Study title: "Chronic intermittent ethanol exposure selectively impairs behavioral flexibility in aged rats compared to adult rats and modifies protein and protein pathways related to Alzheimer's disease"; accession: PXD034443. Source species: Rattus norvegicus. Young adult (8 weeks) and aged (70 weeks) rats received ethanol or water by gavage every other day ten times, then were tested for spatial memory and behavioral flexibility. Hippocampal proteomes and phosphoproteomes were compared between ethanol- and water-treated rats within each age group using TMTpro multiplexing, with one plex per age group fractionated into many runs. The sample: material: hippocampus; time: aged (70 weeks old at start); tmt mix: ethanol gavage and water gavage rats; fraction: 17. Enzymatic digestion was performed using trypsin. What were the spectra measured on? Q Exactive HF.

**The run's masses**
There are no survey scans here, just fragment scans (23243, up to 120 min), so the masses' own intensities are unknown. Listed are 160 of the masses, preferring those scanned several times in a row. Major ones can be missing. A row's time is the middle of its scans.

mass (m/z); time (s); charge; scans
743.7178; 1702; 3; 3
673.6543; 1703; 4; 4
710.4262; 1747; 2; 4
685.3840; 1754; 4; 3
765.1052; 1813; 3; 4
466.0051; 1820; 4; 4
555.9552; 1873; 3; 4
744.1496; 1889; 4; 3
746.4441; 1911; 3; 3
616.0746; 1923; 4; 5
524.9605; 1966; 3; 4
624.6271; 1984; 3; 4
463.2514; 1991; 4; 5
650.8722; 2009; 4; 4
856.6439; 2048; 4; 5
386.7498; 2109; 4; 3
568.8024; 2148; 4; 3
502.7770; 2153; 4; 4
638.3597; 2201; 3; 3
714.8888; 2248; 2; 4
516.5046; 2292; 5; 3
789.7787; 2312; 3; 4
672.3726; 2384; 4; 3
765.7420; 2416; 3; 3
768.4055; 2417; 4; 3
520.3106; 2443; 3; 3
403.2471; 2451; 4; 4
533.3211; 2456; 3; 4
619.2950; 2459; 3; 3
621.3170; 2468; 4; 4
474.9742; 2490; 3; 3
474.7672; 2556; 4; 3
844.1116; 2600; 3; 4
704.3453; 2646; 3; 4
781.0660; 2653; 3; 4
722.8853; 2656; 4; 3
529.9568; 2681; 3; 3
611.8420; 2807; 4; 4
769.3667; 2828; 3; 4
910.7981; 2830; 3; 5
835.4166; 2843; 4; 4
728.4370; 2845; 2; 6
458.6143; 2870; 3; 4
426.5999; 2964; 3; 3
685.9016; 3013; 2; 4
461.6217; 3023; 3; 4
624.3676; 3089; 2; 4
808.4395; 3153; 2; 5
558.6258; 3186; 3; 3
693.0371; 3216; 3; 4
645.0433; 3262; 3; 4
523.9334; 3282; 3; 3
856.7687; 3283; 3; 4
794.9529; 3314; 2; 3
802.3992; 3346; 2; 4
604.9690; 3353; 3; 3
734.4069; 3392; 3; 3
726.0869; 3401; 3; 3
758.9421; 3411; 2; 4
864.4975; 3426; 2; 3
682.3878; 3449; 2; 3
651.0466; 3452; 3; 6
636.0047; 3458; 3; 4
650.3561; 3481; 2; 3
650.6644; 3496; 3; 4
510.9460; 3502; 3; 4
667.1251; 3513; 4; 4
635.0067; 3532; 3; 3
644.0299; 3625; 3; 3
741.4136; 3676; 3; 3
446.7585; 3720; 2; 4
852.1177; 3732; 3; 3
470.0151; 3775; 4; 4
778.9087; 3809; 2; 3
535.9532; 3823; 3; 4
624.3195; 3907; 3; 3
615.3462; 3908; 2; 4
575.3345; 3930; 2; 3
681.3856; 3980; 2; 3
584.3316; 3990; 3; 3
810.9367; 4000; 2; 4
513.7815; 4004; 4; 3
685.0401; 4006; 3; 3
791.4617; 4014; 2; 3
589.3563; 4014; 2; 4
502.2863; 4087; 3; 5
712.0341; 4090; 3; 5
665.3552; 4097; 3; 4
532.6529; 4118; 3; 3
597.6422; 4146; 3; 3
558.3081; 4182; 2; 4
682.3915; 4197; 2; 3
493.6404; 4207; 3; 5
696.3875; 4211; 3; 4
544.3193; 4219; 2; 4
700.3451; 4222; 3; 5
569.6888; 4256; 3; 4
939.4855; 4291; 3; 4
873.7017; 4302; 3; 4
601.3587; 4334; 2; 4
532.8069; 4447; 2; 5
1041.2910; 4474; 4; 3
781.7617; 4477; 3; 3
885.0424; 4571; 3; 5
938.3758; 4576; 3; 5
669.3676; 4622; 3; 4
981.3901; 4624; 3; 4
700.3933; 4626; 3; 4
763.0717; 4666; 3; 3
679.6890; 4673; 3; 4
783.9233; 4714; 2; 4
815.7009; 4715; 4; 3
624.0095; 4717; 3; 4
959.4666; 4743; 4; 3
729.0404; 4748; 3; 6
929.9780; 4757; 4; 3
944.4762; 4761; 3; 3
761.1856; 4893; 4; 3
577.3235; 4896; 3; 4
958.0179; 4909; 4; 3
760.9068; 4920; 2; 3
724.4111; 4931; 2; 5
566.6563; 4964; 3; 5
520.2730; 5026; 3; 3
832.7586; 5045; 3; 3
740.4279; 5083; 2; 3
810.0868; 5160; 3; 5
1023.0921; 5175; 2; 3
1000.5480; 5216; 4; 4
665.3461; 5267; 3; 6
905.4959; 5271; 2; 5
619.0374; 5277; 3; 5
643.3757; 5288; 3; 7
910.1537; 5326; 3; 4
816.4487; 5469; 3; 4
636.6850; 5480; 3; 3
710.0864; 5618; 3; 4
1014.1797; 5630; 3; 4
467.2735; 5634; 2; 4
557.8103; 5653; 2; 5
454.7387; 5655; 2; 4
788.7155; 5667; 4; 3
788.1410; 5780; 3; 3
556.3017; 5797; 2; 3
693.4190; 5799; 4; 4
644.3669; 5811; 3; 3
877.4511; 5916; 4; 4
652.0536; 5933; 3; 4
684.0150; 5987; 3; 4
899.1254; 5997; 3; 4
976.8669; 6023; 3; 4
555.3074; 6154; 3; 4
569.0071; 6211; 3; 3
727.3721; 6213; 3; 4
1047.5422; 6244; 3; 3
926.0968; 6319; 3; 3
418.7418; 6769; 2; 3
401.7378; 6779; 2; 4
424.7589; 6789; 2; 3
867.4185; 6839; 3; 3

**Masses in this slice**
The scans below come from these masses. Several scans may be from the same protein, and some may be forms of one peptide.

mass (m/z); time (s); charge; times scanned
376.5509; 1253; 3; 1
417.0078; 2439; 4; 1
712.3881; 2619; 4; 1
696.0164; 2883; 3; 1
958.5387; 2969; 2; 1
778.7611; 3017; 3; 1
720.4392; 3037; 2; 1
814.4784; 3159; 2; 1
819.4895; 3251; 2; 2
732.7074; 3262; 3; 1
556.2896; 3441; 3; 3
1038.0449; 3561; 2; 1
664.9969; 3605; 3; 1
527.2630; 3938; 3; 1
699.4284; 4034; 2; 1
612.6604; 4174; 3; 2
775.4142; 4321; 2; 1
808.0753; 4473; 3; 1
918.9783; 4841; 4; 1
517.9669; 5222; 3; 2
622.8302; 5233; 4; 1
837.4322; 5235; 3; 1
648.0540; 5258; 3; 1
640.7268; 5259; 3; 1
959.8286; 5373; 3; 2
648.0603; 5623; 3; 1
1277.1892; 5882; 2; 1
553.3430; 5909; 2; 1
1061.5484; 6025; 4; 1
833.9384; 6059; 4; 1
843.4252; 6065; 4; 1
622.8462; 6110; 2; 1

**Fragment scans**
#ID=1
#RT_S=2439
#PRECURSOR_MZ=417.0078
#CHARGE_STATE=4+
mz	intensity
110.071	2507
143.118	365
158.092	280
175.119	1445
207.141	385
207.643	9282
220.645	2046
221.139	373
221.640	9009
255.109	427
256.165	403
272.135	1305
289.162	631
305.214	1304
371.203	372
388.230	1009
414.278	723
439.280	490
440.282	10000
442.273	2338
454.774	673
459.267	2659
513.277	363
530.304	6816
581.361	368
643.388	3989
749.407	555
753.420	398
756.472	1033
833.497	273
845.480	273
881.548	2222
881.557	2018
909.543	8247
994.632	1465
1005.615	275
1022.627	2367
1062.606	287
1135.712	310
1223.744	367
Fragment ions: 175.119 [y1], 442.273 [b1], 221.640 [b1^2], 1223.744 [b9], 158.092 [y1-NH3], 414.278 [a1], 110.071 [immonium H], 305.214 [whole tag]
Putative peptide: (+304.21)-HVGALTQLVGPLR (prob. 90%)
From: Coiled-coil domain containing 157 (Ccdc157, A0ABK0LQI7)

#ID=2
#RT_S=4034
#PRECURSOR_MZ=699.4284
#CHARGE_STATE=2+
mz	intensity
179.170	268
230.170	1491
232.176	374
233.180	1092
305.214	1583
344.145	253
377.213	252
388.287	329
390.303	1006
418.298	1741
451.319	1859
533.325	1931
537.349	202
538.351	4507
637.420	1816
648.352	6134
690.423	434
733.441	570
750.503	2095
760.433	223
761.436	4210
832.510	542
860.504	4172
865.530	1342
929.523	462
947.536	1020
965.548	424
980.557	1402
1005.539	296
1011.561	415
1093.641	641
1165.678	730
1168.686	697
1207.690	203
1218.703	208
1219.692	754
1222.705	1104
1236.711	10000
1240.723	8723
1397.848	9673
Fragment ions: 451.319 [y1], 538.351 [y2], 637.420 [y3], 750.503 [y4], 865.530 [y5], 980.557 [y6], 418.298 [b1], 533.325 [b2], 648.352 [b3], 761.436 [b4], 860.504 [b5], 947.536 [b6], 929.523 [b6-H2O], 390.303 [a1], 733.441 [a4], 832.510 [a5], 690.423 [precursor-H2O^2], 1397.848 [precursor], 344.145 [internal-DDL], 305.214 [whole tag]
Putative peptide: (+304.21)-LDDLVSK(+304.21) (prob. 99%)
From: Synaptobrevin homolog YKT6 (Ykt6, Q5EGY4)

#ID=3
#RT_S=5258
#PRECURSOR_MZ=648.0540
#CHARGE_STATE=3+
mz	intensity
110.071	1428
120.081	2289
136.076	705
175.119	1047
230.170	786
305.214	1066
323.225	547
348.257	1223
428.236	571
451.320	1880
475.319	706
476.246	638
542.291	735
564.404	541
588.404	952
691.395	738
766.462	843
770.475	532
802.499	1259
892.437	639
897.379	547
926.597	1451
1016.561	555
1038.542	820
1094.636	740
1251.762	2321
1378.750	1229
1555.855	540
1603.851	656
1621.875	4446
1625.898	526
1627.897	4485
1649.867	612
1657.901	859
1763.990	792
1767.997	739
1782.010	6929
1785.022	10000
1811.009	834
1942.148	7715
Fragment ions: 451.320 [y1], 564.404 [y2], 1251.762 [y8], 691.395 [b4], 1038.542 [b7], 1378.750 [b10], 1942.148 [precursor], 305.214 [whole tag]
Putative peptide: (+304.21)-GETVPLDVLQIK(+304.21) with a sodium ion in place of a proton (+21.982 Da) (unlocalised) (prob. 40%) / anything else (prob. 60%)
From: Acylglycerol kinase, mitochondrial (Agk, D3Z9L0), if the peptide is right

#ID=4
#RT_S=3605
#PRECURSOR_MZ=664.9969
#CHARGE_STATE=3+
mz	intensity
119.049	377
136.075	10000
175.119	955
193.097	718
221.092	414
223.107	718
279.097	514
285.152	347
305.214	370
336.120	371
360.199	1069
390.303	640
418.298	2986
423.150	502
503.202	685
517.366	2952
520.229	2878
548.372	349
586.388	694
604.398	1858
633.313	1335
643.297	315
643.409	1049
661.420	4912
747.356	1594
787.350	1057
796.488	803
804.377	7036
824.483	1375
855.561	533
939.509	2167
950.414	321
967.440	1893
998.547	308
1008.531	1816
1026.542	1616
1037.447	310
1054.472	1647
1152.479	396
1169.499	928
Fragment ions: 175.119 [y1], 360.199 [y3], 520.229 [y4], 633.313 [y5], 747.356 [y6], 804.377 [y7], 967.440 [y8], 1054.472 [y9], 1169.499 [y10], 418.298 [b1], 517.366 [b2], 604.398 [b3], 661.420 [b4], 824.483 [b5], 939.509 [b6], 1026.542 [b7], 503.202 [y4-NH3], 787.350 [y7-NH3], 950.414 [y8-NH3], 1037.447 [y9-NH3], 1152.479 [y10-NH3], 586.388 [b3-H2O], 643.409 [b4-H2O], 1008.531 [b7-H2O], 390.303 [a1], 796.488 [a5], 998.547 [a7], 193.097 [internal-GY-CO], 221.092 [internal-GY], 279.097 [internal-YD], 336.120 [internal-GYD], 423.150 [internal-SGYD], 136.075 [immonium Y], 305.214 [whole tag]
Putative peptide: (+304.21)-LVSGYDSYGNIC(+57.02)GQR (prob. 99%)
From: Choline transporter-like protein 1 (Slc44a1, Q8VII6)

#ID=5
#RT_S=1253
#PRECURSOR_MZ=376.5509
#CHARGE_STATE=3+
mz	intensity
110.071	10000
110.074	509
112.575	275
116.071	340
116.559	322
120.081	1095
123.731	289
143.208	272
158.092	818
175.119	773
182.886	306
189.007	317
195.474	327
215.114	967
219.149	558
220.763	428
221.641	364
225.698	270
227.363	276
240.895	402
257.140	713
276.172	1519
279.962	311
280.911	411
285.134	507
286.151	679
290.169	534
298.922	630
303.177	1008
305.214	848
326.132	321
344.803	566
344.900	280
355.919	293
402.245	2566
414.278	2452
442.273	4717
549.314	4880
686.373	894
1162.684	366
Fragment ions: 175.119 [y1], 303.177 [y3], 402.245 [y4], 549.314 [y5], 686.373 [y6], 442.273 [b1], 221.641 [b1^2], 290.169 [b2^2], 158.092 [y1-NH3], 215.114 [y2-NH3], 286.151 [y3-NH3], 414.278 [a1], 257.140 [internal-HF-CO], 285.134 [internal-HF], 110.071 [immonium H], 120.081 [immonium F], 305.214 [whole tag]
Putative peptide: (+304.21)-HHFVAGR (prob. 99%)
From: YjeF N-terminal domain containing 3 (Yjefn3, F1M695)

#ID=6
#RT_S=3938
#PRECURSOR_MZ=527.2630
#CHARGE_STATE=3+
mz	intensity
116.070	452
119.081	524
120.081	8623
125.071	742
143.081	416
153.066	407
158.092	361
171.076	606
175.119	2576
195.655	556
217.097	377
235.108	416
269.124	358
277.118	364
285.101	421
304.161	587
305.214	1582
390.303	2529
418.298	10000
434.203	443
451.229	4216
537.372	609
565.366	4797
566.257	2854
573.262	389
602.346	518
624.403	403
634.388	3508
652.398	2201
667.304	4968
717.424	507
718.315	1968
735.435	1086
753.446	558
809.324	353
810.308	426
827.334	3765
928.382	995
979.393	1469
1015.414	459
Fragment ions: 175.119 [y1], 304.161 [y2], 451.229 [y3], 566.257 [y4], 667.304 [y5], 827.334 [y6], 928.382 [y7], 1015.414 [y8], 418.298 [b1], 565.366 [b2], 652.398 [b3], 753.446 [b4], 158.092 [y1-NH3], 434.203 [y3-NH3], 809.324 [y6-H2O], 810.308 [y6-NH3], 634.388 [b3-H2O], 735.435 [b4-H2O], 390.303 [a1], 537.372 [a2], 624.403 [a3], 217.097 [internal-FS-H2O], 235.108 [internal-FS], 277.118 [internal-FE], 120.081 [immonium F], 305.214 [whole tag]
Putative peptide: (+304.21)-IFSTC(+57.02)TDFER (prob. 99%)
From: Auxilin (Dnajc6, A0A0G2JY26)

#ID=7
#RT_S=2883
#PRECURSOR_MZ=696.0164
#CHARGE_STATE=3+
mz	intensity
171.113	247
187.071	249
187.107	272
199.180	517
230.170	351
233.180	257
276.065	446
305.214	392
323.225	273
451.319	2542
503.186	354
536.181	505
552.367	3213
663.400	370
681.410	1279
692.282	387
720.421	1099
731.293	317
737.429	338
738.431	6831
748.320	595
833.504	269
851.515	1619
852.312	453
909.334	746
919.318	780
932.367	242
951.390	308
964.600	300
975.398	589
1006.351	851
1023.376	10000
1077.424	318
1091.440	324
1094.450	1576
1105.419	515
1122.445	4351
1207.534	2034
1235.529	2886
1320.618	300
Fragment ions: 451.319 [y1], 552.367 [y2], 681.410 [y3], 738.431 [y4], 851.515 [y5], 964.600 [y6], 748.320 [b6], 1023.376 [b8], 1122.445 [b9], 1235.529 [b10], 663.400 [y3-H2O], 720.421 [y4-H2O], 833.504 [y5-H2O], 731.293 [b6-NH3], 1006.351 [b8-NH3], 503.186 [b8-H2O^2], 1105.419 [b9-NH3], 1094.450 [a9], 1207.534 [a10], 171.113 [internal-IG], 187.071 [internal-GE], 276.065 [internal-C(+57.02)D], 536.181 [internal-PYC(+57.02)D], 305.214 [whole tag]
Putative peptide: NGC(+57.02)RPYC(+57.02)DVLIGETK(+304.21) (prob. 99%)
From: Auxilin (Dnajc6, A0A0G2JY26)

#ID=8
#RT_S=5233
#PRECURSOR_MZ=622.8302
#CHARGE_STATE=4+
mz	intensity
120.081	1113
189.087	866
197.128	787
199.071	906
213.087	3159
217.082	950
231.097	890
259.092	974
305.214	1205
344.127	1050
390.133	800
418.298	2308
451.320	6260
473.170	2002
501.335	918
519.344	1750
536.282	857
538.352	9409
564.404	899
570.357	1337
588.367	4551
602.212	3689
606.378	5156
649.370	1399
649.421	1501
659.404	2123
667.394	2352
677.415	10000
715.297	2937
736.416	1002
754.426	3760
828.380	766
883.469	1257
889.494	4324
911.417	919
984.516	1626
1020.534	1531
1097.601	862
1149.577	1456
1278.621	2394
Fragment ions: 451.320 [y1], 538.352 [y2], 667.394 [y3], 754.426 [y4], 883.469 [y5], 984.516 [y6], 1097.601 [y7], 418.298 [b1], 519.344 [b2], 606.378 [b3], 677.415 [b4], 889.494 [b6], 1020.534 [b7], 1149.577 [b8], 1278.621 [b9], 736.416 [y4-H2O], 501.335 [b2-H2O], 588.367 [b3-H2O], 659.404 [b4-H2O], 649.421 [a4], 189.087 [internal-TS], 199.071 [internal-ES-H2O], 213.087 [internal-PD], 217.082 [internal-ES], 231.097 [internal-TE], 259.092 [internal-EE], 344.127 [internal-PDM], 390.133 [internal-MEE], 473.170 [internal-PDME], 602.212 [internal-PDMEE], 715.297 [internal-PDMEEI], 305.214 [whole tag]
Putative peptide: (+304.21)-ITSAPDMEEILTESESK(+304.21) (prob. 99%)
From: Translin-associated protein X (Tsnax, Q9JHB5)

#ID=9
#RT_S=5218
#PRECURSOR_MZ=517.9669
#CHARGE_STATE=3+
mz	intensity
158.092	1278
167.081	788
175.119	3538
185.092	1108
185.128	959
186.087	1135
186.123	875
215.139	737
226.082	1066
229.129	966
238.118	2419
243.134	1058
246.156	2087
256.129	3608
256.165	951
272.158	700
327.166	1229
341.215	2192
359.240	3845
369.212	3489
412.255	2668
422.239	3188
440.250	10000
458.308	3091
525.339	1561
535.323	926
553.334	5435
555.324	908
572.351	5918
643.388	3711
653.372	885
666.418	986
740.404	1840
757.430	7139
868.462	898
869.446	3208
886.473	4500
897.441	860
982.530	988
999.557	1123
Fragment ions: none
Putative peptide: unassigned

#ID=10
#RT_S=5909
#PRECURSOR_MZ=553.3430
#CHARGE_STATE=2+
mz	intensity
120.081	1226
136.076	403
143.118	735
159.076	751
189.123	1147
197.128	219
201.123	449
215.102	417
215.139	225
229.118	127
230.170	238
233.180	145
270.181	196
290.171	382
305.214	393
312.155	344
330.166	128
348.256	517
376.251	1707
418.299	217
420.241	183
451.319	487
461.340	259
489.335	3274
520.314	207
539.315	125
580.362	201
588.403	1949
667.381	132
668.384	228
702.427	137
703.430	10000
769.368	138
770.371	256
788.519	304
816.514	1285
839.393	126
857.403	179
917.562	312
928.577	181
Fragment ions: 189.123 [y2], 290.171 [y3], 376.251 [b1], 489.335 [b2], 588.403 [b3], 703.430 [b4], 816.514 [b5], 917.562 [b6], 348.256 [a1], 461.340 [a2], 788.519 [a5], 159.076 [internal-TG], 197.128 [internal-LT-H2O], 201.123 [internal-DL-CO], 215.102 [internal-VD], 215.139 [internal-LT], 229.118 [internal-DL], 312.155 [internal-DLT-H2O], 330.166 [internal-DLT], 305.214 [whole tag]
Putative peptide: (+304.21)-AIVDLTGL (prob. 99%)
From: TNF receptor-associated factor (Traf2, B5DFH7)

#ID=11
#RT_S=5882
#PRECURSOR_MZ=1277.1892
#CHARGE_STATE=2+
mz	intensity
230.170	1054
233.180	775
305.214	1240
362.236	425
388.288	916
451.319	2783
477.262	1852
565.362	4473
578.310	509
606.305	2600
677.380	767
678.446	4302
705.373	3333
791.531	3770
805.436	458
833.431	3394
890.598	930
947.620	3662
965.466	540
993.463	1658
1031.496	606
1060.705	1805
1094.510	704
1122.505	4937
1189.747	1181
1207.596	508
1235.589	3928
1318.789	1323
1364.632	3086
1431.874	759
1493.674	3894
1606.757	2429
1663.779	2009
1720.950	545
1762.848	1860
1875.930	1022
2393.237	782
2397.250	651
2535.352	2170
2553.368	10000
Fragment ions: 451.319 [y1], 565.362 [y2], 678.446 [y3], 791.531 [y4], 890.598 [y5], 947.620 [y6], 1060.705 [y7], 1189.747 [y8], 1318.789 [y9], 1431.874 [y10], 1720.950 [y12], 362.236 [b1], 477.262 [b2], 606.305 [b3], 705.373 [b4], 833.431 [b5], 993.463 [b6], 1122.505 [b7], 1235.589 [b8], 1364.632 [b9], 1493.674 [b10], 1606.757 [b11], 1663.779 [b12], 1762.848 [b13], 1875.930 [b14], 578.310 [a3], 677.380 [a4], 805.436 [a5], 965.466 [a6], 1094.510 [a7], 1207.596 [a8], 2553.368 [precursor], 305.214 [whole tag]
Putative peptide: (+304.21)-GDEVQC(+57.02)EIEELGVIINK(+304.21) (prob. 99%)
From: Oxaloacetate tautomerase Fahd2a, mitochondrial (Fahd2a, B2RYW9)

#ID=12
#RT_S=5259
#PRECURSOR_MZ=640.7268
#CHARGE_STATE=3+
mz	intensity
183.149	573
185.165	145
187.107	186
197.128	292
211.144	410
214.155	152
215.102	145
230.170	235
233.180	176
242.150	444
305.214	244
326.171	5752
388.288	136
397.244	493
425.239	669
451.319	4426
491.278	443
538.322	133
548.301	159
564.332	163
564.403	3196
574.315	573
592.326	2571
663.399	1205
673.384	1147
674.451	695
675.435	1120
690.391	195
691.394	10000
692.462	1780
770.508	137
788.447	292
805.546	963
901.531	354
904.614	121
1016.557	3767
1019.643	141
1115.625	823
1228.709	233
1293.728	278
Fragment ions: 451.319 [y1], 564.403 [y2], 692.462 [y3], 805.546 [y4], 904.614 [y5], 1019.643 [y6], 491.278 [b2], 592.326 [b3], 691.394 [b4], 788.447 [b5], 901.531 [b6], 1016.557 [b7], 1115.625 [b8], 1228.709 [b9], 674.451 [y3-H2O], 675.435 [y3-NH3], 574.315 [b3-H2O], 673.384 [b4-H2O], 564.332 [a3], 663.399 [a4], 183.149 [internal-PL-CO], 187.107 [internal-DV-CO], 197.128 [internal-VP], 211.144 [internal-PL], 214.155 [internal-LQ-CO], 215.102 [internal-DV], 242.150 [internal-LQ], 326.171 [internal-PLD], 425.239 [internal-VPLD], 538.322 [internal-PLDVL], 305.214 [whole tag]
Putative peptide: (+304.21)-GETVPLDVLQIK(+304.21) (prob. 99%)
From: Acylglycerol kinase, mitochondrial (Agk, D3Z9L0)

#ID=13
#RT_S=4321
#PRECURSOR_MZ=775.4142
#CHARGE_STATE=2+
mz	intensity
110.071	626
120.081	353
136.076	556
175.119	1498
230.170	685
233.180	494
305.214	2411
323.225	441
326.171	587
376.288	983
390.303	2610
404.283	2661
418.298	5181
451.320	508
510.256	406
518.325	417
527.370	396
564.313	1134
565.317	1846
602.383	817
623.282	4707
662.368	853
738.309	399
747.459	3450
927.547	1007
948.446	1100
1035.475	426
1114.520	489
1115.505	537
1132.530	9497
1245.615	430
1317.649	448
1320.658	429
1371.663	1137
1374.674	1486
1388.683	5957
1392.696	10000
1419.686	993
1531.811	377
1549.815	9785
Fragment ions: 175.119 [y1], 623.282 [y5], 738.309 [y6], 948.446 [y8], 1035.475 [y9], 1132.530 [y10], 418.298 [b1], 602.383 [b3], 927.547 [b6], 1114.520 [y10-H2O], 1115.505 [y10-NH3], 390.303 [a1], 1549.815 [precursor], 326.171 [internal-PLD], 510.256 [internal-PSPLD], 305.214 [whole tag]
Putative peptide: (+304.21)-LPSPLDMTSER (prob. 99%)
From: Elongation factor-like GTPase 1 (Efl1, A6JCK4)

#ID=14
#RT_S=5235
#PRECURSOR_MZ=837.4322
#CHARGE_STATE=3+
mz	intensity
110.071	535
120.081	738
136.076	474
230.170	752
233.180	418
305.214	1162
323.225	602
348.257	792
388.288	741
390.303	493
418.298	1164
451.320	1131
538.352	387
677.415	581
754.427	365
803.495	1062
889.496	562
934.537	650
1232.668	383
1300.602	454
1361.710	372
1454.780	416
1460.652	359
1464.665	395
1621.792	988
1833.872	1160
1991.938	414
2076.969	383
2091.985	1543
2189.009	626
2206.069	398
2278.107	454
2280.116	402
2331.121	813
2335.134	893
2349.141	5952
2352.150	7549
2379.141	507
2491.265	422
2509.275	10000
Compared with scan 8, this peptide measures about 21.98 Da heavier. Recurring here: scan 8's b1, b4, b6, y1, y2 and y4. Shifted by that mass: that scan's b9 to 1300.602.
Fragment ions: 451.320 [y1], 538.352 [y2], 754.427 [y4], 1361.710 [y9], 1621.792 [y11], 1833.872 [y13], 1991.938 [y15], 418.298 [b1], 677.415 [b4], 889.496 [b6], 1300.602 [b9], 390.303 [a1], 305.214 [whole tag]
Putative peptide: (+304.21)-ITSAPDMEEILTESESK(+304.21) and a sodium ion in place of a proton (+21.982 Da), position not fixed by the fragments (prob. 90%)
From: Translin-associated protein X (Tsnax, Q9JHB5)

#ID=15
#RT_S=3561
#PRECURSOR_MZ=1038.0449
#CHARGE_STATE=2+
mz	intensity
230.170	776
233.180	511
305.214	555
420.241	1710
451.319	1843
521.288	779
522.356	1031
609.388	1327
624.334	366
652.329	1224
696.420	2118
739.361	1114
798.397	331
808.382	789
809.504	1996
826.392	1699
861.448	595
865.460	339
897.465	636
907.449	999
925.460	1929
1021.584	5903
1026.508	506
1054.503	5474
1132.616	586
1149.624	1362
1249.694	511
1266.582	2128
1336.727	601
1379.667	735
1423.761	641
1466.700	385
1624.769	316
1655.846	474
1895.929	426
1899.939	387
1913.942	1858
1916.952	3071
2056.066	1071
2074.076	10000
Fragment ions: 451.319 [y1], 522.356 [y2], 609.388 [y3], 696.420 [y4], 809.504 [y5], 1021.584 [y7], 1249.694 [y9], 1336.727 [y10], 1423.761 [y11], 1655.846 [y13], 420.241 [b1], 521.288 [b2], 652.329 [b3], 739.361 [b4], 826.392 [b5], 925.460 [b6], 1054.503 [b7], 1266.582 [b9], 1379.667 [b10], 1466.700 [b11], 1624.769 [b13], 1132.616 [y8-H2O], 808.382 [b5-H2O], 907.449 [b6-H2O], 624.334 [a3], 798.397 [a5], 897.465 [a6], 1026.508 [a7], 305.214 [whole tag]
Putative peptide: (+304.21)-DTMSSVEPDISSAK(+304.21) (prob. 99%)
From: Microtubule-associated protein 4 (Map4, Q5M7W5)

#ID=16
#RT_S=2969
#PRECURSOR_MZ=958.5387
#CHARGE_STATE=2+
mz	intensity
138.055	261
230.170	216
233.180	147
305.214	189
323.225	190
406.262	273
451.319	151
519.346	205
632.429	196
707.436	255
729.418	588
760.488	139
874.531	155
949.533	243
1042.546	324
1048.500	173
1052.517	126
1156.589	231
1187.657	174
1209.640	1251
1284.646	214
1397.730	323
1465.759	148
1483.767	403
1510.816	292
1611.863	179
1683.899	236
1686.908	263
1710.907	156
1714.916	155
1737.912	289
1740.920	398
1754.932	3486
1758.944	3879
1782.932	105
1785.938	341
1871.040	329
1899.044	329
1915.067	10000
Fragment ions: 451.319 [y1], 707.436 [y3], 1042.546 [y6], 1156.589 [y7], 1284.646 [y8], 1397.730 [y9], 1510.816 [y10], 406.262 [b1], 519.346 [b2], 632.429 [b3], 760.488 [b4], 874.531 [b5], 1209.640 [b8], 1465.759 [b10], 949.533 [precursor-H2O^2], 305.214 [whole tag]
Putative peptide: (+304.21)-TIIQNPTDQQK(+304.21) plus a sodium ion in place of a proton (+21.982 Da), site not determined (prob. 90%)
From: Proliferation-associated protein 2G4 (Pa2g4, Q6AYD3)

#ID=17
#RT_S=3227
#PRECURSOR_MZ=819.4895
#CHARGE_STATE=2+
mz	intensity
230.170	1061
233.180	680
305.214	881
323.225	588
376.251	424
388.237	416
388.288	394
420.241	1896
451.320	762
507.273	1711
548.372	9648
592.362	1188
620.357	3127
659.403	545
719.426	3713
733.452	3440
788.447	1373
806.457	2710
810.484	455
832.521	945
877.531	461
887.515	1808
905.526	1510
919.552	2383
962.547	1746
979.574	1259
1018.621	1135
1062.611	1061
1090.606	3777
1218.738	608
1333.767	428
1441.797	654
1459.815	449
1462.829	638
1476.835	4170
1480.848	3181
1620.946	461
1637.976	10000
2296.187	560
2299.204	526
Fragment ions: 451.320 [y1], 548.372 [y2], 733.452 [y4], 832.521 [y5], 919.552 [y6], 1018.621 [y7], 1218.738 [y9], 420.241 [b1], 507.273 [b2], 620.357 [b3], 719.426 [b4], 806.457 [b5], 905.526 [b6], 962.547 [b7], 1090.606 [b8], 659.403 [y3-NH3], 788.447 [b5-H2O], 887.515 [b6-H2O], 592.362 [a3], 877.531 [a6], 1062.611 [a8], 810.484 [precursor-H2O^2], 1637.976 [precursor], 305.214 [whole tag]
Putative peptide: (+304.21)-DSIVSVGQPK(+304.21) (prob. 99%)
From: Synaptic vesicle glycoprotein 2C (Sv2c, Q9Z2I6)

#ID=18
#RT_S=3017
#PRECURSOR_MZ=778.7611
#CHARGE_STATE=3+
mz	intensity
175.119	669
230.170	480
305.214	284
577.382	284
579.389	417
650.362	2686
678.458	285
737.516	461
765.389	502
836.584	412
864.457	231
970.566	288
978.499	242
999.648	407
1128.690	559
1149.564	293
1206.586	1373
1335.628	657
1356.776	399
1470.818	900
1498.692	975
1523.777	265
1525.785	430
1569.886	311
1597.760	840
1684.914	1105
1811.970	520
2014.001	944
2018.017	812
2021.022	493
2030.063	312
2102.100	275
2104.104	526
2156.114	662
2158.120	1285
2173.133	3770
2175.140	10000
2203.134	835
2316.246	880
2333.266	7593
Fragment ions: 175.119 [y1], 650.362 [y5], 765.389 [y6], 864.457 [y7], 978.499 [y8], 1149.564 [y10], 1206.586 [y11], 1335.628 [y12], 1498.692 [y13], 1597.760 [y14], 737.516 [b1], 836.584 [b2], 999.648 [b3], 1128.690 [b4], 1356.776 [b7], 1470.818 [b8], 1569.886 [b9], 1684.914 [b10], 305.214 [whole tag]
Putative peptide: (+304.21)-K(+304.21)VYEGGNNVDQFVTR (prob. 99%)
From: N-terminal EF-hand calcium-binding protein 2 (Necab2, F1LQY6)

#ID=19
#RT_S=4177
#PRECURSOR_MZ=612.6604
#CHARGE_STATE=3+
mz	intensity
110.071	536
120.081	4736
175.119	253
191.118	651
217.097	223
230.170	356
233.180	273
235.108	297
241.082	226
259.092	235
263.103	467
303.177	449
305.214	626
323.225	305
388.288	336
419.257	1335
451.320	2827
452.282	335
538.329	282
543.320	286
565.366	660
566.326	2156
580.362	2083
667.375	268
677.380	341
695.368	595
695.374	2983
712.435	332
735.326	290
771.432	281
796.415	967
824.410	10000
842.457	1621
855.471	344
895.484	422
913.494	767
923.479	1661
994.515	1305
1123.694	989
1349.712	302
Fragment ions: 451.320 [y1], 580.362 [y2], 842.457 [y4], 913.494 [y5], 419.257 [b1], 566.326 [b2], 695.368 [b3], 824.410 [b4], 923.479 [b5], 994.515 [b6], 677.380 [y3-H2O], 895.484 [y5-H2O], 538.329 [a2], 667.375 [a3], 796.415 [a4], 235.108 [internal-FD-CO], 241.082 [internal-EE-H2O], 259.092 [internal-EE], 263.103 [internal-FD], 120.081 [immonium F], 305.214 [whole tag]
Putative peptide: (+304.21)-NFEEVAFDEK(+304.21) (prob. 99%)
From: Protein disulfide-isomerase (P4hb, P04785)

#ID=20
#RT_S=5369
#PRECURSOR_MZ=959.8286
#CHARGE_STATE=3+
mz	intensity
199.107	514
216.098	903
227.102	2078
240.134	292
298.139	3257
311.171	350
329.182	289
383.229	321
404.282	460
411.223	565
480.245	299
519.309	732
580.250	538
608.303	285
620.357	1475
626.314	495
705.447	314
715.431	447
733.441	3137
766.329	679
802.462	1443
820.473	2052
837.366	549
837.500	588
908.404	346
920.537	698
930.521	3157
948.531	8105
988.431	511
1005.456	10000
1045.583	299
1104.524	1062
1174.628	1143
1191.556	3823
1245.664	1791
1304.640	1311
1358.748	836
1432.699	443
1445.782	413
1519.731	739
Fragment ions: 580.250 [y5], 766.329 [y6], 837.366 [y7], 908.404 [y8], 1005.456 [y9], 1104.524 [y10], 1191.556 [y11], 1304.640 [y12], 1432.699 [y13], 1519.731 [y14], 404.282 [b1], 519.309 [b2], 620.357 [b3], 733.441 [b4], 820.473 [b5], 948.531 [b6], 1045.583 [b7], 1174.628 [b8], 1245.664 [b9], 1358.748 [b10], 1445.782 [b11], 988.431 [y9-NH3], 715.431 [b4-H2O], 802.462 [b5-H2O], 930.521 [b6-H2O], 705.447 [a4], 920.537 [a6], 199.107 [internal-PE-CO], 216.098 [internal-SQ], 227.102 [internal-PE], 240.134 [internal-PAA], 298.139 [internal-PEA], 311.171 [internal-LSQ-H2O], 329.182 [internal-LSQ], 411.223 [internal-PEAL], 626.314 [internal-PEALSQ]
Putative peptide: (+304.21)-VDTLSQPEALSQISVPAAWC(+57.02)TSGR (prob. 99%)
From: N-terminal EF-hand calcium-binding protein 2 (Necab2, F1LQY6)

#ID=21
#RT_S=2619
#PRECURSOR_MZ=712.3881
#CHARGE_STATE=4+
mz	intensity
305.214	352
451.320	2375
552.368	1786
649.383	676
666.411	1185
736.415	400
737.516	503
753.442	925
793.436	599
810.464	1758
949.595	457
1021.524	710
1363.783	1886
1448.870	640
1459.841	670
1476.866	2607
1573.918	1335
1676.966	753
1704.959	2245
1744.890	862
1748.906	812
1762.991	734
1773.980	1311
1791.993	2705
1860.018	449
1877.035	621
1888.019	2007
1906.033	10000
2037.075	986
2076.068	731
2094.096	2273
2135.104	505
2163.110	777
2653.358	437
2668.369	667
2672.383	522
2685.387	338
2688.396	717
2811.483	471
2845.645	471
Fragment ions: 451.320 [y1], 552.368 [y2], 666.411 [y3], 753.442 [y4], 810.464 [y5], 737.516 [b1], 949.595 [b3], 1363.783 [b6], 1476.866 [b7], 1573.918 [b8], 1704.959 [b9], 1791.993 [b10], 1906.033 [b11], 2037.075 [b12], 2094.096 [b13], 649.383 [y3-NH3], 736.415 [y4-NH3], 793.436 [y5-NH3], 1459.841 [b7-NH3], 1773.980 [b10-H2O], 1888.019 [b11-H2O], 2076.068 [b13-H2O], 2163.110 [b14-H2O], 1448.870 [a7], 1676.966 [a9], 305.214 [whole tag]
Putative peptide: (+304.21)-K(+304.21)PDREEIPMSNMGSNTK(+304.21) (prob. 99%)
From: Catenin delta 1 (Ctnnd1, A0ABK0LIE1)

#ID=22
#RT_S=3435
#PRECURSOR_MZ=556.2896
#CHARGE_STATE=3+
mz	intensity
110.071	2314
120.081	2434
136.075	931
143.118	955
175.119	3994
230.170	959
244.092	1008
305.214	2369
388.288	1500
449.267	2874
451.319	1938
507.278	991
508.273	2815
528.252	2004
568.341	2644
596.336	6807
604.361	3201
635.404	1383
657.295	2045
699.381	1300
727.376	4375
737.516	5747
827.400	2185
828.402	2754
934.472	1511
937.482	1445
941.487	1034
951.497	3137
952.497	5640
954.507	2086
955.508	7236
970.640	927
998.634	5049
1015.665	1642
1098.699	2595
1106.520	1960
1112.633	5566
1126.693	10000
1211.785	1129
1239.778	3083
Fragment ions: 175.119 [y1], 528.252 [y4], 657.295 [y5], 827.400 [y7], 449.267 [b2], 596.336 [b3], 727.376 [b4], 568.341 [a3], 699.381 [a4], 110.071 [immonium H], 120.081 [immonium F], 305.214 [whole tag]
Putative peptide: (+304.21)-GSFMLGLETHDR (prob. 99%)
From: COP9 signalosome complex subunit 5 (Cops5, F7EUU4)

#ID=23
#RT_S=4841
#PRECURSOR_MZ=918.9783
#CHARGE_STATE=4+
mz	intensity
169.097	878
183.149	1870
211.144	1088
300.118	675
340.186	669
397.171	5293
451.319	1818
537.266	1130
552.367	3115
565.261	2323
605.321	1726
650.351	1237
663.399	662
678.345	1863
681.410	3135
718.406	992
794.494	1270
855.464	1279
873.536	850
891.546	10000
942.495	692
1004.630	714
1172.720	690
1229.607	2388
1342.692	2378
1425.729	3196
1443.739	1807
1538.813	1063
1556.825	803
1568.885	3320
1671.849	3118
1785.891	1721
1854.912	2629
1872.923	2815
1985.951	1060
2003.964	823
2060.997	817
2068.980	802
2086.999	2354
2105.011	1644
Fragment ions: 451.319 [y1], 552.367 [y2], 681.410 [y3], 794.494 [y4], 891.546 [y5], 1004.630 [y6], 1172.720 [y8], 1568.885 [y12], 605.321 [b3], 718.406 [b4], 855.464 [b5], 942.495 [b6], 1229.607 [b9], 1342.692 [b10], 1443.739 [b11], 1556.825 [b12], 1671.849 [b13], 1785.891 [b14], 1872.923 [b15], 2003.964 [b16], 2105.011 [b17], 663.399 [y3-H2O], 873.536 [y5-H2O], 1425.729 [b11-H2O], 1538.813 [b12-H2O], 1854.912 [b15-H2O], 1985.951 [b16-H2O], 2086.999 [b17-H2O], 169.097 [internal-PA], 183.149 [internal-LP-CO], 211.144 [internal-LP], 300.118 [internal-PSD], 340.186 [internal-PLE], 397.171 [internal-PPSD], 565.261 [internal-PPSDPA]
Putative peptide: (+304.21)-NADLHSGTELTLDNSMTPPSDPALPLETK(+304.21) (prob. 99%)
From: Microtubule-associated protein 4 (Map4, Q5M7W5)

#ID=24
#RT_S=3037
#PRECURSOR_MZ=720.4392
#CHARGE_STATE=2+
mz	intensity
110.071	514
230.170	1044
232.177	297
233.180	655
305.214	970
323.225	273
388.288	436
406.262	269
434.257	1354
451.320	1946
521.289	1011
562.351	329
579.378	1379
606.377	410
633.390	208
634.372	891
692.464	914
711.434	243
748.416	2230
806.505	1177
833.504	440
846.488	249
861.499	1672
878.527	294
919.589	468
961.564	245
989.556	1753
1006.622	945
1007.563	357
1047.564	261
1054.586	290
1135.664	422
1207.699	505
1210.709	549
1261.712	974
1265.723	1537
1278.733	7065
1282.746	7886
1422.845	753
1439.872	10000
Fragment ions: 451.320 [y1], 579.378 [y2], 692.464 [y3], 806.505 [y4], 919.589 [y5], 1006.622 [y6], 434.257 [b1], 521.289 [b2], 634.372 [b3], 748.416 [b4], 861.499 [b5], 989.556 [b6], 562.351 [y2-NH3], 406.262 [a1], 606.377 [a3], 833.504 [a5], 961.564 [a6], 711.434 [precursor-H2O^2], 1439.872 [precursor], 305.214 [whole tag]
Putative peptide: (+304.21)-ESLNLQK(+304.21) (prob. 99%)
From: Epidermal growth factor receptor substrate 15 (Eps15, A7BFV9)

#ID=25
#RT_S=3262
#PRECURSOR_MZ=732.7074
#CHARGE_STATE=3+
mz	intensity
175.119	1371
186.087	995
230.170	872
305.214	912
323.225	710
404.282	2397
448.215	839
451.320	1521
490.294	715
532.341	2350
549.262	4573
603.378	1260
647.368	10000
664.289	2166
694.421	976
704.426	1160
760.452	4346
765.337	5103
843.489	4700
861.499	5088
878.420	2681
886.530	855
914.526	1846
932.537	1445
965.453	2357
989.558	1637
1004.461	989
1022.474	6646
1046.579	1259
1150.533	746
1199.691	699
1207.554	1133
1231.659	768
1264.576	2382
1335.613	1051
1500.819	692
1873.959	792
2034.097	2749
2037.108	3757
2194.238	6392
Fragment ions: 175.119 [y1], 448.215 [y4], 549.262 [y5], 664.289 [y6], 765.337 [y7], 878.420 [y8], 965.453 [y9], 1022.474 [y10], 1150.533 [y11], 1207.554 [y12], 1264.576 [y13], 1335.613 [y14], 404.282 [b1], 532.341 [b2], 647.368 [b3], 760.452 [b4], 861.499 [b5], 932.537 [b6], 989.558 [b7], 1046.579 [b8], 1231.659 [b10], 1004.461 [y10-H2O], 843.489 [b5-H2O], 914.526 [b6-H2O], 186.087 [internal-GQ], 305.214 [whole tag]
Putative peptide: (+304.21)-VQDLTAGGQGSLTDTGSER (prob. 99%)
From: Taxilin alpha (Txlna, B2GV14)

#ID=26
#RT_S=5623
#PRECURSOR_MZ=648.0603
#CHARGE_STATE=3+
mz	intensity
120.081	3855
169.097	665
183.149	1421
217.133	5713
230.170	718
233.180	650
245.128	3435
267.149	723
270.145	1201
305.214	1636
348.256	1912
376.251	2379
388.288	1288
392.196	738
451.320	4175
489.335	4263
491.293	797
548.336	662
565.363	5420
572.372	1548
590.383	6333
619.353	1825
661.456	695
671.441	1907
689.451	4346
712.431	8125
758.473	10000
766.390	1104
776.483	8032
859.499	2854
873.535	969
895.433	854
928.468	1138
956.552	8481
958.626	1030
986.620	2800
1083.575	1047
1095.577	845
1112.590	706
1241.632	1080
Fragment ions: 451.320 [y1], 565.363 [y2], 712.431 [y3], 859.499 [y4], 956.552 [y5], 376.251 [b1], 489.335 [b2], 590.383 [b3], 689.451 [b4], 776.483 [b5], 873.535 [b6], 986.620 [b7], 548.336 [y2-NH3], 572.372 [b3-H2O], 671.441 [b4-H2O], 758.473 [b5-H2O], 348.256 [a1], 661.456 [a4], 958.626 [a7], 217.133 [internal-PF-CO], 245.128 [internal-PF], 392.196 [internal-PFF], 120.081 [immonium F], 305.214 [whole tag]
Putative peptide: (+304.21)-AITVSPIPFFNK(+304.21) (prob. 99%)
From: Auxilin (Dnajc6, A0A0G2JY26)

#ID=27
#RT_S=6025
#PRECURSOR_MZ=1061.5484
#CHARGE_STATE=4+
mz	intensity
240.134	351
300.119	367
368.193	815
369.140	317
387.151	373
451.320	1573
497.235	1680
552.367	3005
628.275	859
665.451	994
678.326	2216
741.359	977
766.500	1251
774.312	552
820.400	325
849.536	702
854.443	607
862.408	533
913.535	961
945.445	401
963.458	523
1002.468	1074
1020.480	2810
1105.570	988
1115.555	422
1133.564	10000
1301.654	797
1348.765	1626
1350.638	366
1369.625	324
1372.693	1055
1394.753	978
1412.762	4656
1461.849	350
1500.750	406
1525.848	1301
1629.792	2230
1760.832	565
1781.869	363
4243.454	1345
Fragment ions: 451.320 [y1], 552.367 [y2], 665.451 [y3], 766.500 [y4], 913.535 [y5], 1412.762 [y10], 1525.848 [y11], 678.326 [b3], 862.408 [b5], 963.458 [b6], 1020.480 [b7], 1133.564 [b8], 1301.654 [b10], 1372.693 [b11], 1500.750 [b12], 1629.792 [b13], 1760.832 [b14], 849.536 [y5-CH4SO], 1348.765 [y10-CH4SO], 1394.753 [y10-H2O], 1461.849 [y11-CH4SO], 945.445 [b6-H2O], 1002.468 [b7-H2O], 1115.555 [b8-H2O], 1105.570 [a8], 240.134 [internal-PAA], 300.119 [internal-PSD], 368.193 [internal-PAAQ], 387.151 [internal-PSDS], 497.235 [internal-PAAQE], 628.275 [internal-PAAQEM]
Putative peptide: (+304.21)-DEEPSTGIPAAQEMLLSSETEVVLPSDSIM(+15.99)TLTK(+304.21) (prob. 99%)
From: Microtubule-associated protein 4 (Map4, Q5M7W5)

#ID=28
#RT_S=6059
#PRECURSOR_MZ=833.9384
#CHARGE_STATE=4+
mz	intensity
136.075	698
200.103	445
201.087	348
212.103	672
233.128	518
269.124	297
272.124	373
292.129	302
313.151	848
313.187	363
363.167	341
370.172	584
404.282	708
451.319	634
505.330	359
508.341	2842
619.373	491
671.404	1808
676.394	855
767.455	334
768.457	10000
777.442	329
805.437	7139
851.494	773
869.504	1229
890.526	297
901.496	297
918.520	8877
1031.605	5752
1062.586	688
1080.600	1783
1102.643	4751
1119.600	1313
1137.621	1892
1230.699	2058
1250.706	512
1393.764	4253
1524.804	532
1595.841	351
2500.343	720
Fragment ions: 451.319 [y1], 508.341 [y2], 671.404 [y3], 768.457 [y4], 869.504 [y5], 1080.600 [y7], 1137.621 [y8], 1250.706 [y9], 404.282 [b1], 505.330 [b2], 619.373 [b3], 676.394 [b4], 805.437 [b5], 918.520 [b6], 1031.605 [b7], 1102.643 [b8], 1230.699 [b9], 1393.764 [b10], 1524.804 [b11], 1595.841 [b12], 851.494 [y5-H2O], 1062.586 [y7-H2O], 901.496 [b6-NH3], 777.442 [a5], 890.526 [a6], 200.103 [internal-AQ], 201.087 [internal-AE], 212.103 [internal-PN], 269.124 [internal-GPN], 272.124 [internal-AEA], 292.129 [internal-QY], 313.151 [internal-PNT], 313.187 [internal-LAQ], 363.167 [internal-AQY], 370.172 [internal-GPNT], 136.075 [immonium Y]
Putative peptide: (+304.21)-VTNGELLAQYMAEAASELGPNTPYGK(+304.21) (prob. 99%)
From: Endophilin-B2 (Sh3glb2, Q5PPJ9)

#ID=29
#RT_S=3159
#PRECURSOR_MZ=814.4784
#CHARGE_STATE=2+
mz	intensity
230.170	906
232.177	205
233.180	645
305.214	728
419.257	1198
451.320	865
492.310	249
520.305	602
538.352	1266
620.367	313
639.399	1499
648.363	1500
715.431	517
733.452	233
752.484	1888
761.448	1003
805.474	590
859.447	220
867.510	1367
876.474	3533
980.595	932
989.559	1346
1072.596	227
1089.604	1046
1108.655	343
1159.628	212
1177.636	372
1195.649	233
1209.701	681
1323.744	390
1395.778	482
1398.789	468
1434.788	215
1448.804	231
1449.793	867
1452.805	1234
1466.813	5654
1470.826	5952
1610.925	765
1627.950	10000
Fragment ions: 451.320 [y1], 538.352 [y2], 639.399 [y3], 752.484 [y4], 867.510 [y5], 980.595 [y6], 1108.655 [y7], 1209.701 [y8], 419.257 [b1], 520.305 [b2], 648.363 [b3], 761.448 [b4], 876.474 [b5], 989.559 [b6], 1177.636 [b8], 859.447 [b5-NH3], 1072.596 [b7-H2O], 1159.628 [b8-H2O], 492.310 [a2], 620.367 [a3], 733.452 [a4], 805.474 [precursor-H2O^2], 1627.950 [precursor], 305.214 [whole tag]
Putative peptide: (+304.21)-NTQLDLTSK(+304.21) (prob. 99%)
From: Acylglycerol kinase, mitochondrial (Agk, D3Z9L0)

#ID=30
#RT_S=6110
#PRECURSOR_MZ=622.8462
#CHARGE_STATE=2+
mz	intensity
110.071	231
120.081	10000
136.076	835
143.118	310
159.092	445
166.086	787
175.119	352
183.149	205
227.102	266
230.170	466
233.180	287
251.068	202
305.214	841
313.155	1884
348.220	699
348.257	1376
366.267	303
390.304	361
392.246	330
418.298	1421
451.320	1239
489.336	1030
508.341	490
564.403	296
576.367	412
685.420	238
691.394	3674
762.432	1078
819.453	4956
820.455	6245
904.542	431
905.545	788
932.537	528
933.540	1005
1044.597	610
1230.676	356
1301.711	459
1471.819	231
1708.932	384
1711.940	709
Fragment ions: 166.086 [y1], 313.155 [y2], 418.298 [b1], 489.336 [b2], 576.367 [b3], 691.394 [b4], 762.432 [b5], 819.453 [b6], 932.537 [b7], 390.304 [a1], 904.542 [a7], 120.081 [immonium F], 305.214 [whole tag]
Putative peptide: (+304.21)-LASDAGIFF (prob. 99%)
From: Endophilin-B2 (Sh3glb2, Q5PPJ9)

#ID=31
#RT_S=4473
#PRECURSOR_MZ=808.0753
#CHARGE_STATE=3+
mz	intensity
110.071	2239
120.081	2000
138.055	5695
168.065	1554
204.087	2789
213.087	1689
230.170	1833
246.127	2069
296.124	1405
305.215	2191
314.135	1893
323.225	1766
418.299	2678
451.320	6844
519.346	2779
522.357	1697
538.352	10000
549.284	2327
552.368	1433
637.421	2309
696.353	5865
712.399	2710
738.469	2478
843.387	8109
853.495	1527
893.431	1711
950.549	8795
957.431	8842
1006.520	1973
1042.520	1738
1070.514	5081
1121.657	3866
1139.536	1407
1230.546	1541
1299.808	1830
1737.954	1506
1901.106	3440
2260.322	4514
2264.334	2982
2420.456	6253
Fragment ions: 451.320 [y1], 538.352 [y2], 637.421 [y3], 738.469 [y4], 853.495 [y5], 950.549 [y6], 549.284 [b2], 696.353 [b3], 843.387 [b4], 957.431 [b5], 1070.514 [b6], 1230.546 [b7], 893.431 [b5-CH4SO], 1006.520 [b6-CH4SO], 1042.520 [a6], 213.087 [internal-PD], 296.124 [internal-PDT-H2O], 314.135 [internal-PDT], 120.081 [immonium F], 305.215 [whole tag]
Putative peptide: (+304.21)-EDFM(+15.99)NIC(+57.02)IEPDTVSK(+304.21) (prob. 99%)
From: Acylglycerol kinase, mitochondrial (Agk, D3Z9L0)

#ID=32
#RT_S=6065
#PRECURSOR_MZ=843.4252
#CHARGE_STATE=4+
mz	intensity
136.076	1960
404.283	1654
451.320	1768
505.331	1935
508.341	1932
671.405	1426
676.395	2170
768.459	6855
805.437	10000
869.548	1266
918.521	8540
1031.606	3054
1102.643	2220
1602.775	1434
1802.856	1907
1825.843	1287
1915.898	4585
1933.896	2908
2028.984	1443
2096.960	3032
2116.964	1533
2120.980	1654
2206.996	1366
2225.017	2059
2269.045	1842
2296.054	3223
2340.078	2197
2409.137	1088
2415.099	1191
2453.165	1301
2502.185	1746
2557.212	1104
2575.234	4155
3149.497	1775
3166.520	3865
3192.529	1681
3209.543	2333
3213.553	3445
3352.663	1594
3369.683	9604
Compared with scan 28, this peptide measures about 37.95 Da heavier. Shared peaks include that scan's b5, b6, b7, b8, y1, y2, y3 and y4.
Fragment ions: 451.320 [y1], 508.341 [y2], 671.405 [y3], 768.459 [y4], 2269.045 [y18], 2340.078 [y19], 2453.165 [y20], 404.283 [b1], 505.331 [b2], 676.395 [b4], 805.437 [b5], 918.521 [b6], 1031.606 [b7], 1102.643 [b8], 2120.980 [b17], 2502.185 [b21], 136.076 [immonium Y]
Putative peptide: (+304.21)-VTNGELLAQYMAEAASELGPNTPYGK(+304.21), carrying a calcium ion in place of two protons (+37.947 Da) at an undetermined site (prob. 90%)
From: Endophilin-B2 (Sh3glb2, Q5PPJ9)

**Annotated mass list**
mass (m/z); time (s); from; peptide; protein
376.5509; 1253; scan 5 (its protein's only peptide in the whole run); (+304.21)-HHFVAGR; Yjefn3 (rests on one peptide)
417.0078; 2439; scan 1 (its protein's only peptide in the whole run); (+304.21)-HVGALTQLVGPLR; Ccdc157 (rests on one peptide)
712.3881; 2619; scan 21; (+304.21)-K(+304.21)PDREEIPMSNMGSNTK(+304.21); Ctnnd1
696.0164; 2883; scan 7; NGC(+57.02)RPYC(+57.02)DVLIGETK(+304.21); Dnajc6
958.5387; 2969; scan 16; (+304.21)-TIIQNPTDQQK(+304.21) and a sodium ion in place of a proton (+21.982 Da), position not fixed by the fragments; Pa2g4
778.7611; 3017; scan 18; (+304.21)-K(+304.21)VYEGGNNVDQFVTR; Necab2
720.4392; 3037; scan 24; (+304.21)-ESLNLQK(+304.21); Eps15
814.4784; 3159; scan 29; (+304.21)-NTQLDLTSK(+304.21); Agk
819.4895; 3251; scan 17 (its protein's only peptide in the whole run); (+304.21)-DSIVSVGQPK(+304.21); Sv2c (rests on one peptide)
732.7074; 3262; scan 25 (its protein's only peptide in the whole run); (+304.21)-VQDLTAGGQGSLTDTGSER; Txlna (rests on one peptide)
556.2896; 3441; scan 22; (+304.21)-GSFMLGLETHDR; Cops5
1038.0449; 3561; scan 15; (+304.21)-DTMSSVEPDISSAK(+304.21); Map4
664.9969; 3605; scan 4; (+304.21)-LVSGYDSYGNIC(+57.02)GQR; Slc44a1
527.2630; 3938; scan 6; (+304.21)-IFSTC(+57.02)TDFER; Dnajc6
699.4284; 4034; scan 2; (+304.21)-LDDLVSK(+304.21); Ykt6
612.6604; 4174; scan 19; (+304.21)-NFEEVAFDEK(+304.21); P4hb
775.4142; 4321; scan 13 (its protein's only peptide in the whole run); (+304.21)-LPSPLDMTSER; Efl1 (rests on one peptide)
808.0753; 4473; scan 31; (+304.21)-EDFM(+15.99)NIC(+57.02)IEPDTVSK(+304.21); Agk
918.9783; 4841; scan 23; (+304.21)-NADLHSGTELTLDNSMTPPSDPALPLETK(+304.21); Map4
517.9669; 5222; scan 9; no label; -
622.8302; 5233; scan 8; (+304.21)-ITSAPDMEEILTESESK(+304.21); Tsnax
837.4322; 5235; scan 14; (+304.21)-ITSAPDMEEILTESESK(+304.21) with a sodium ion in place of a proton (+21.982 Da); the site is not settled; Tsnax
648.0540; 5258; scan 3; (+304.21)-GETVPLDVLQIK(+304.21) with a sodium ion in place of a proton (+21.982 Da) (unlocalised) (only a guess); Agk, if the peptide is right
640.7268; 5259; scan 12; (+304.21)-GETVPLDVLQIK(+304.21); Agk
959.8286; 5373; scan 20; (+304.21)-VDTLSQPEALSQISVPAAWC(+57.02)TSGR; Necab2
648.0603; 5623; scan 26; (+304.21)-AITVSPIPFFNK(+304.21); Dnajc6
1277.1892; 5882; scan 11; (+304.21)-GDEVQC(+57.02)EIEELGVIINK(+304.21); Fahd2a
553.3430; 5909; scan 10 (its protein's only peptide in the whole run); (+304.21)-AIVDLTGL; Traf2 (rests on one peptide)
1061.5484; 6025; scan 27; (+304.21)-DEEPSTGIPAAQEMLLSSETEVVLPSDSIM(+15.99)TLTK(+304.21); Map4
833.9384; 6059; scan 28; (+304.21)-VTNGELLAQYMAEAASELGPNTPYGK(+304.21); Sh3glb2
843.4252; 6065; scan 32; (+304.21)-VTNGELLAQYMAEAASELGPNTPYGK(+304.21) + a calcium ion in place of two protons (+37.947 Da) (site open); Sh3glb2
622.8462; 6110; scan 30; (+304.21)-LASDAGIFF; Sh3glb2

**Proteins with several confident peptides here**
- Scans 6, 7 and 26: 3 peptides of Auxilin (Dnajc6, A0A0G2JY26). These scans cover residues 260-271 and 274-298 of its 938 residues.
- Scans 12, 29 and 31: 3 peptides of Acylglycerol kinase, mitochondrial (Agk, D3Z9L0). These scans cover residues 254-265 and 387-410 of its 490 residues. Scan 3 may belong here too.
- Scans 15, 23 and 27: 3 peptides of Microtubule-associated protein 4 (Map4, Q5M7W5). These scans cover residues 320-333, 400-433 and 530-558 of its 1057 residues.
- Scans 18 and 20: 2 peptides of N-terminal EF-hand calcium-binding protein 2 (Necab2, F1LQY6). These scans cover residues 156-170 and 365-388 of its 389 residues.
- Scans 28, 30 and 32: 2 peptides of Endophilin-B2 (Sh3glb2, Q5PPJ9). These scans cover residues 8-16 and 88-113 of its 404 residues.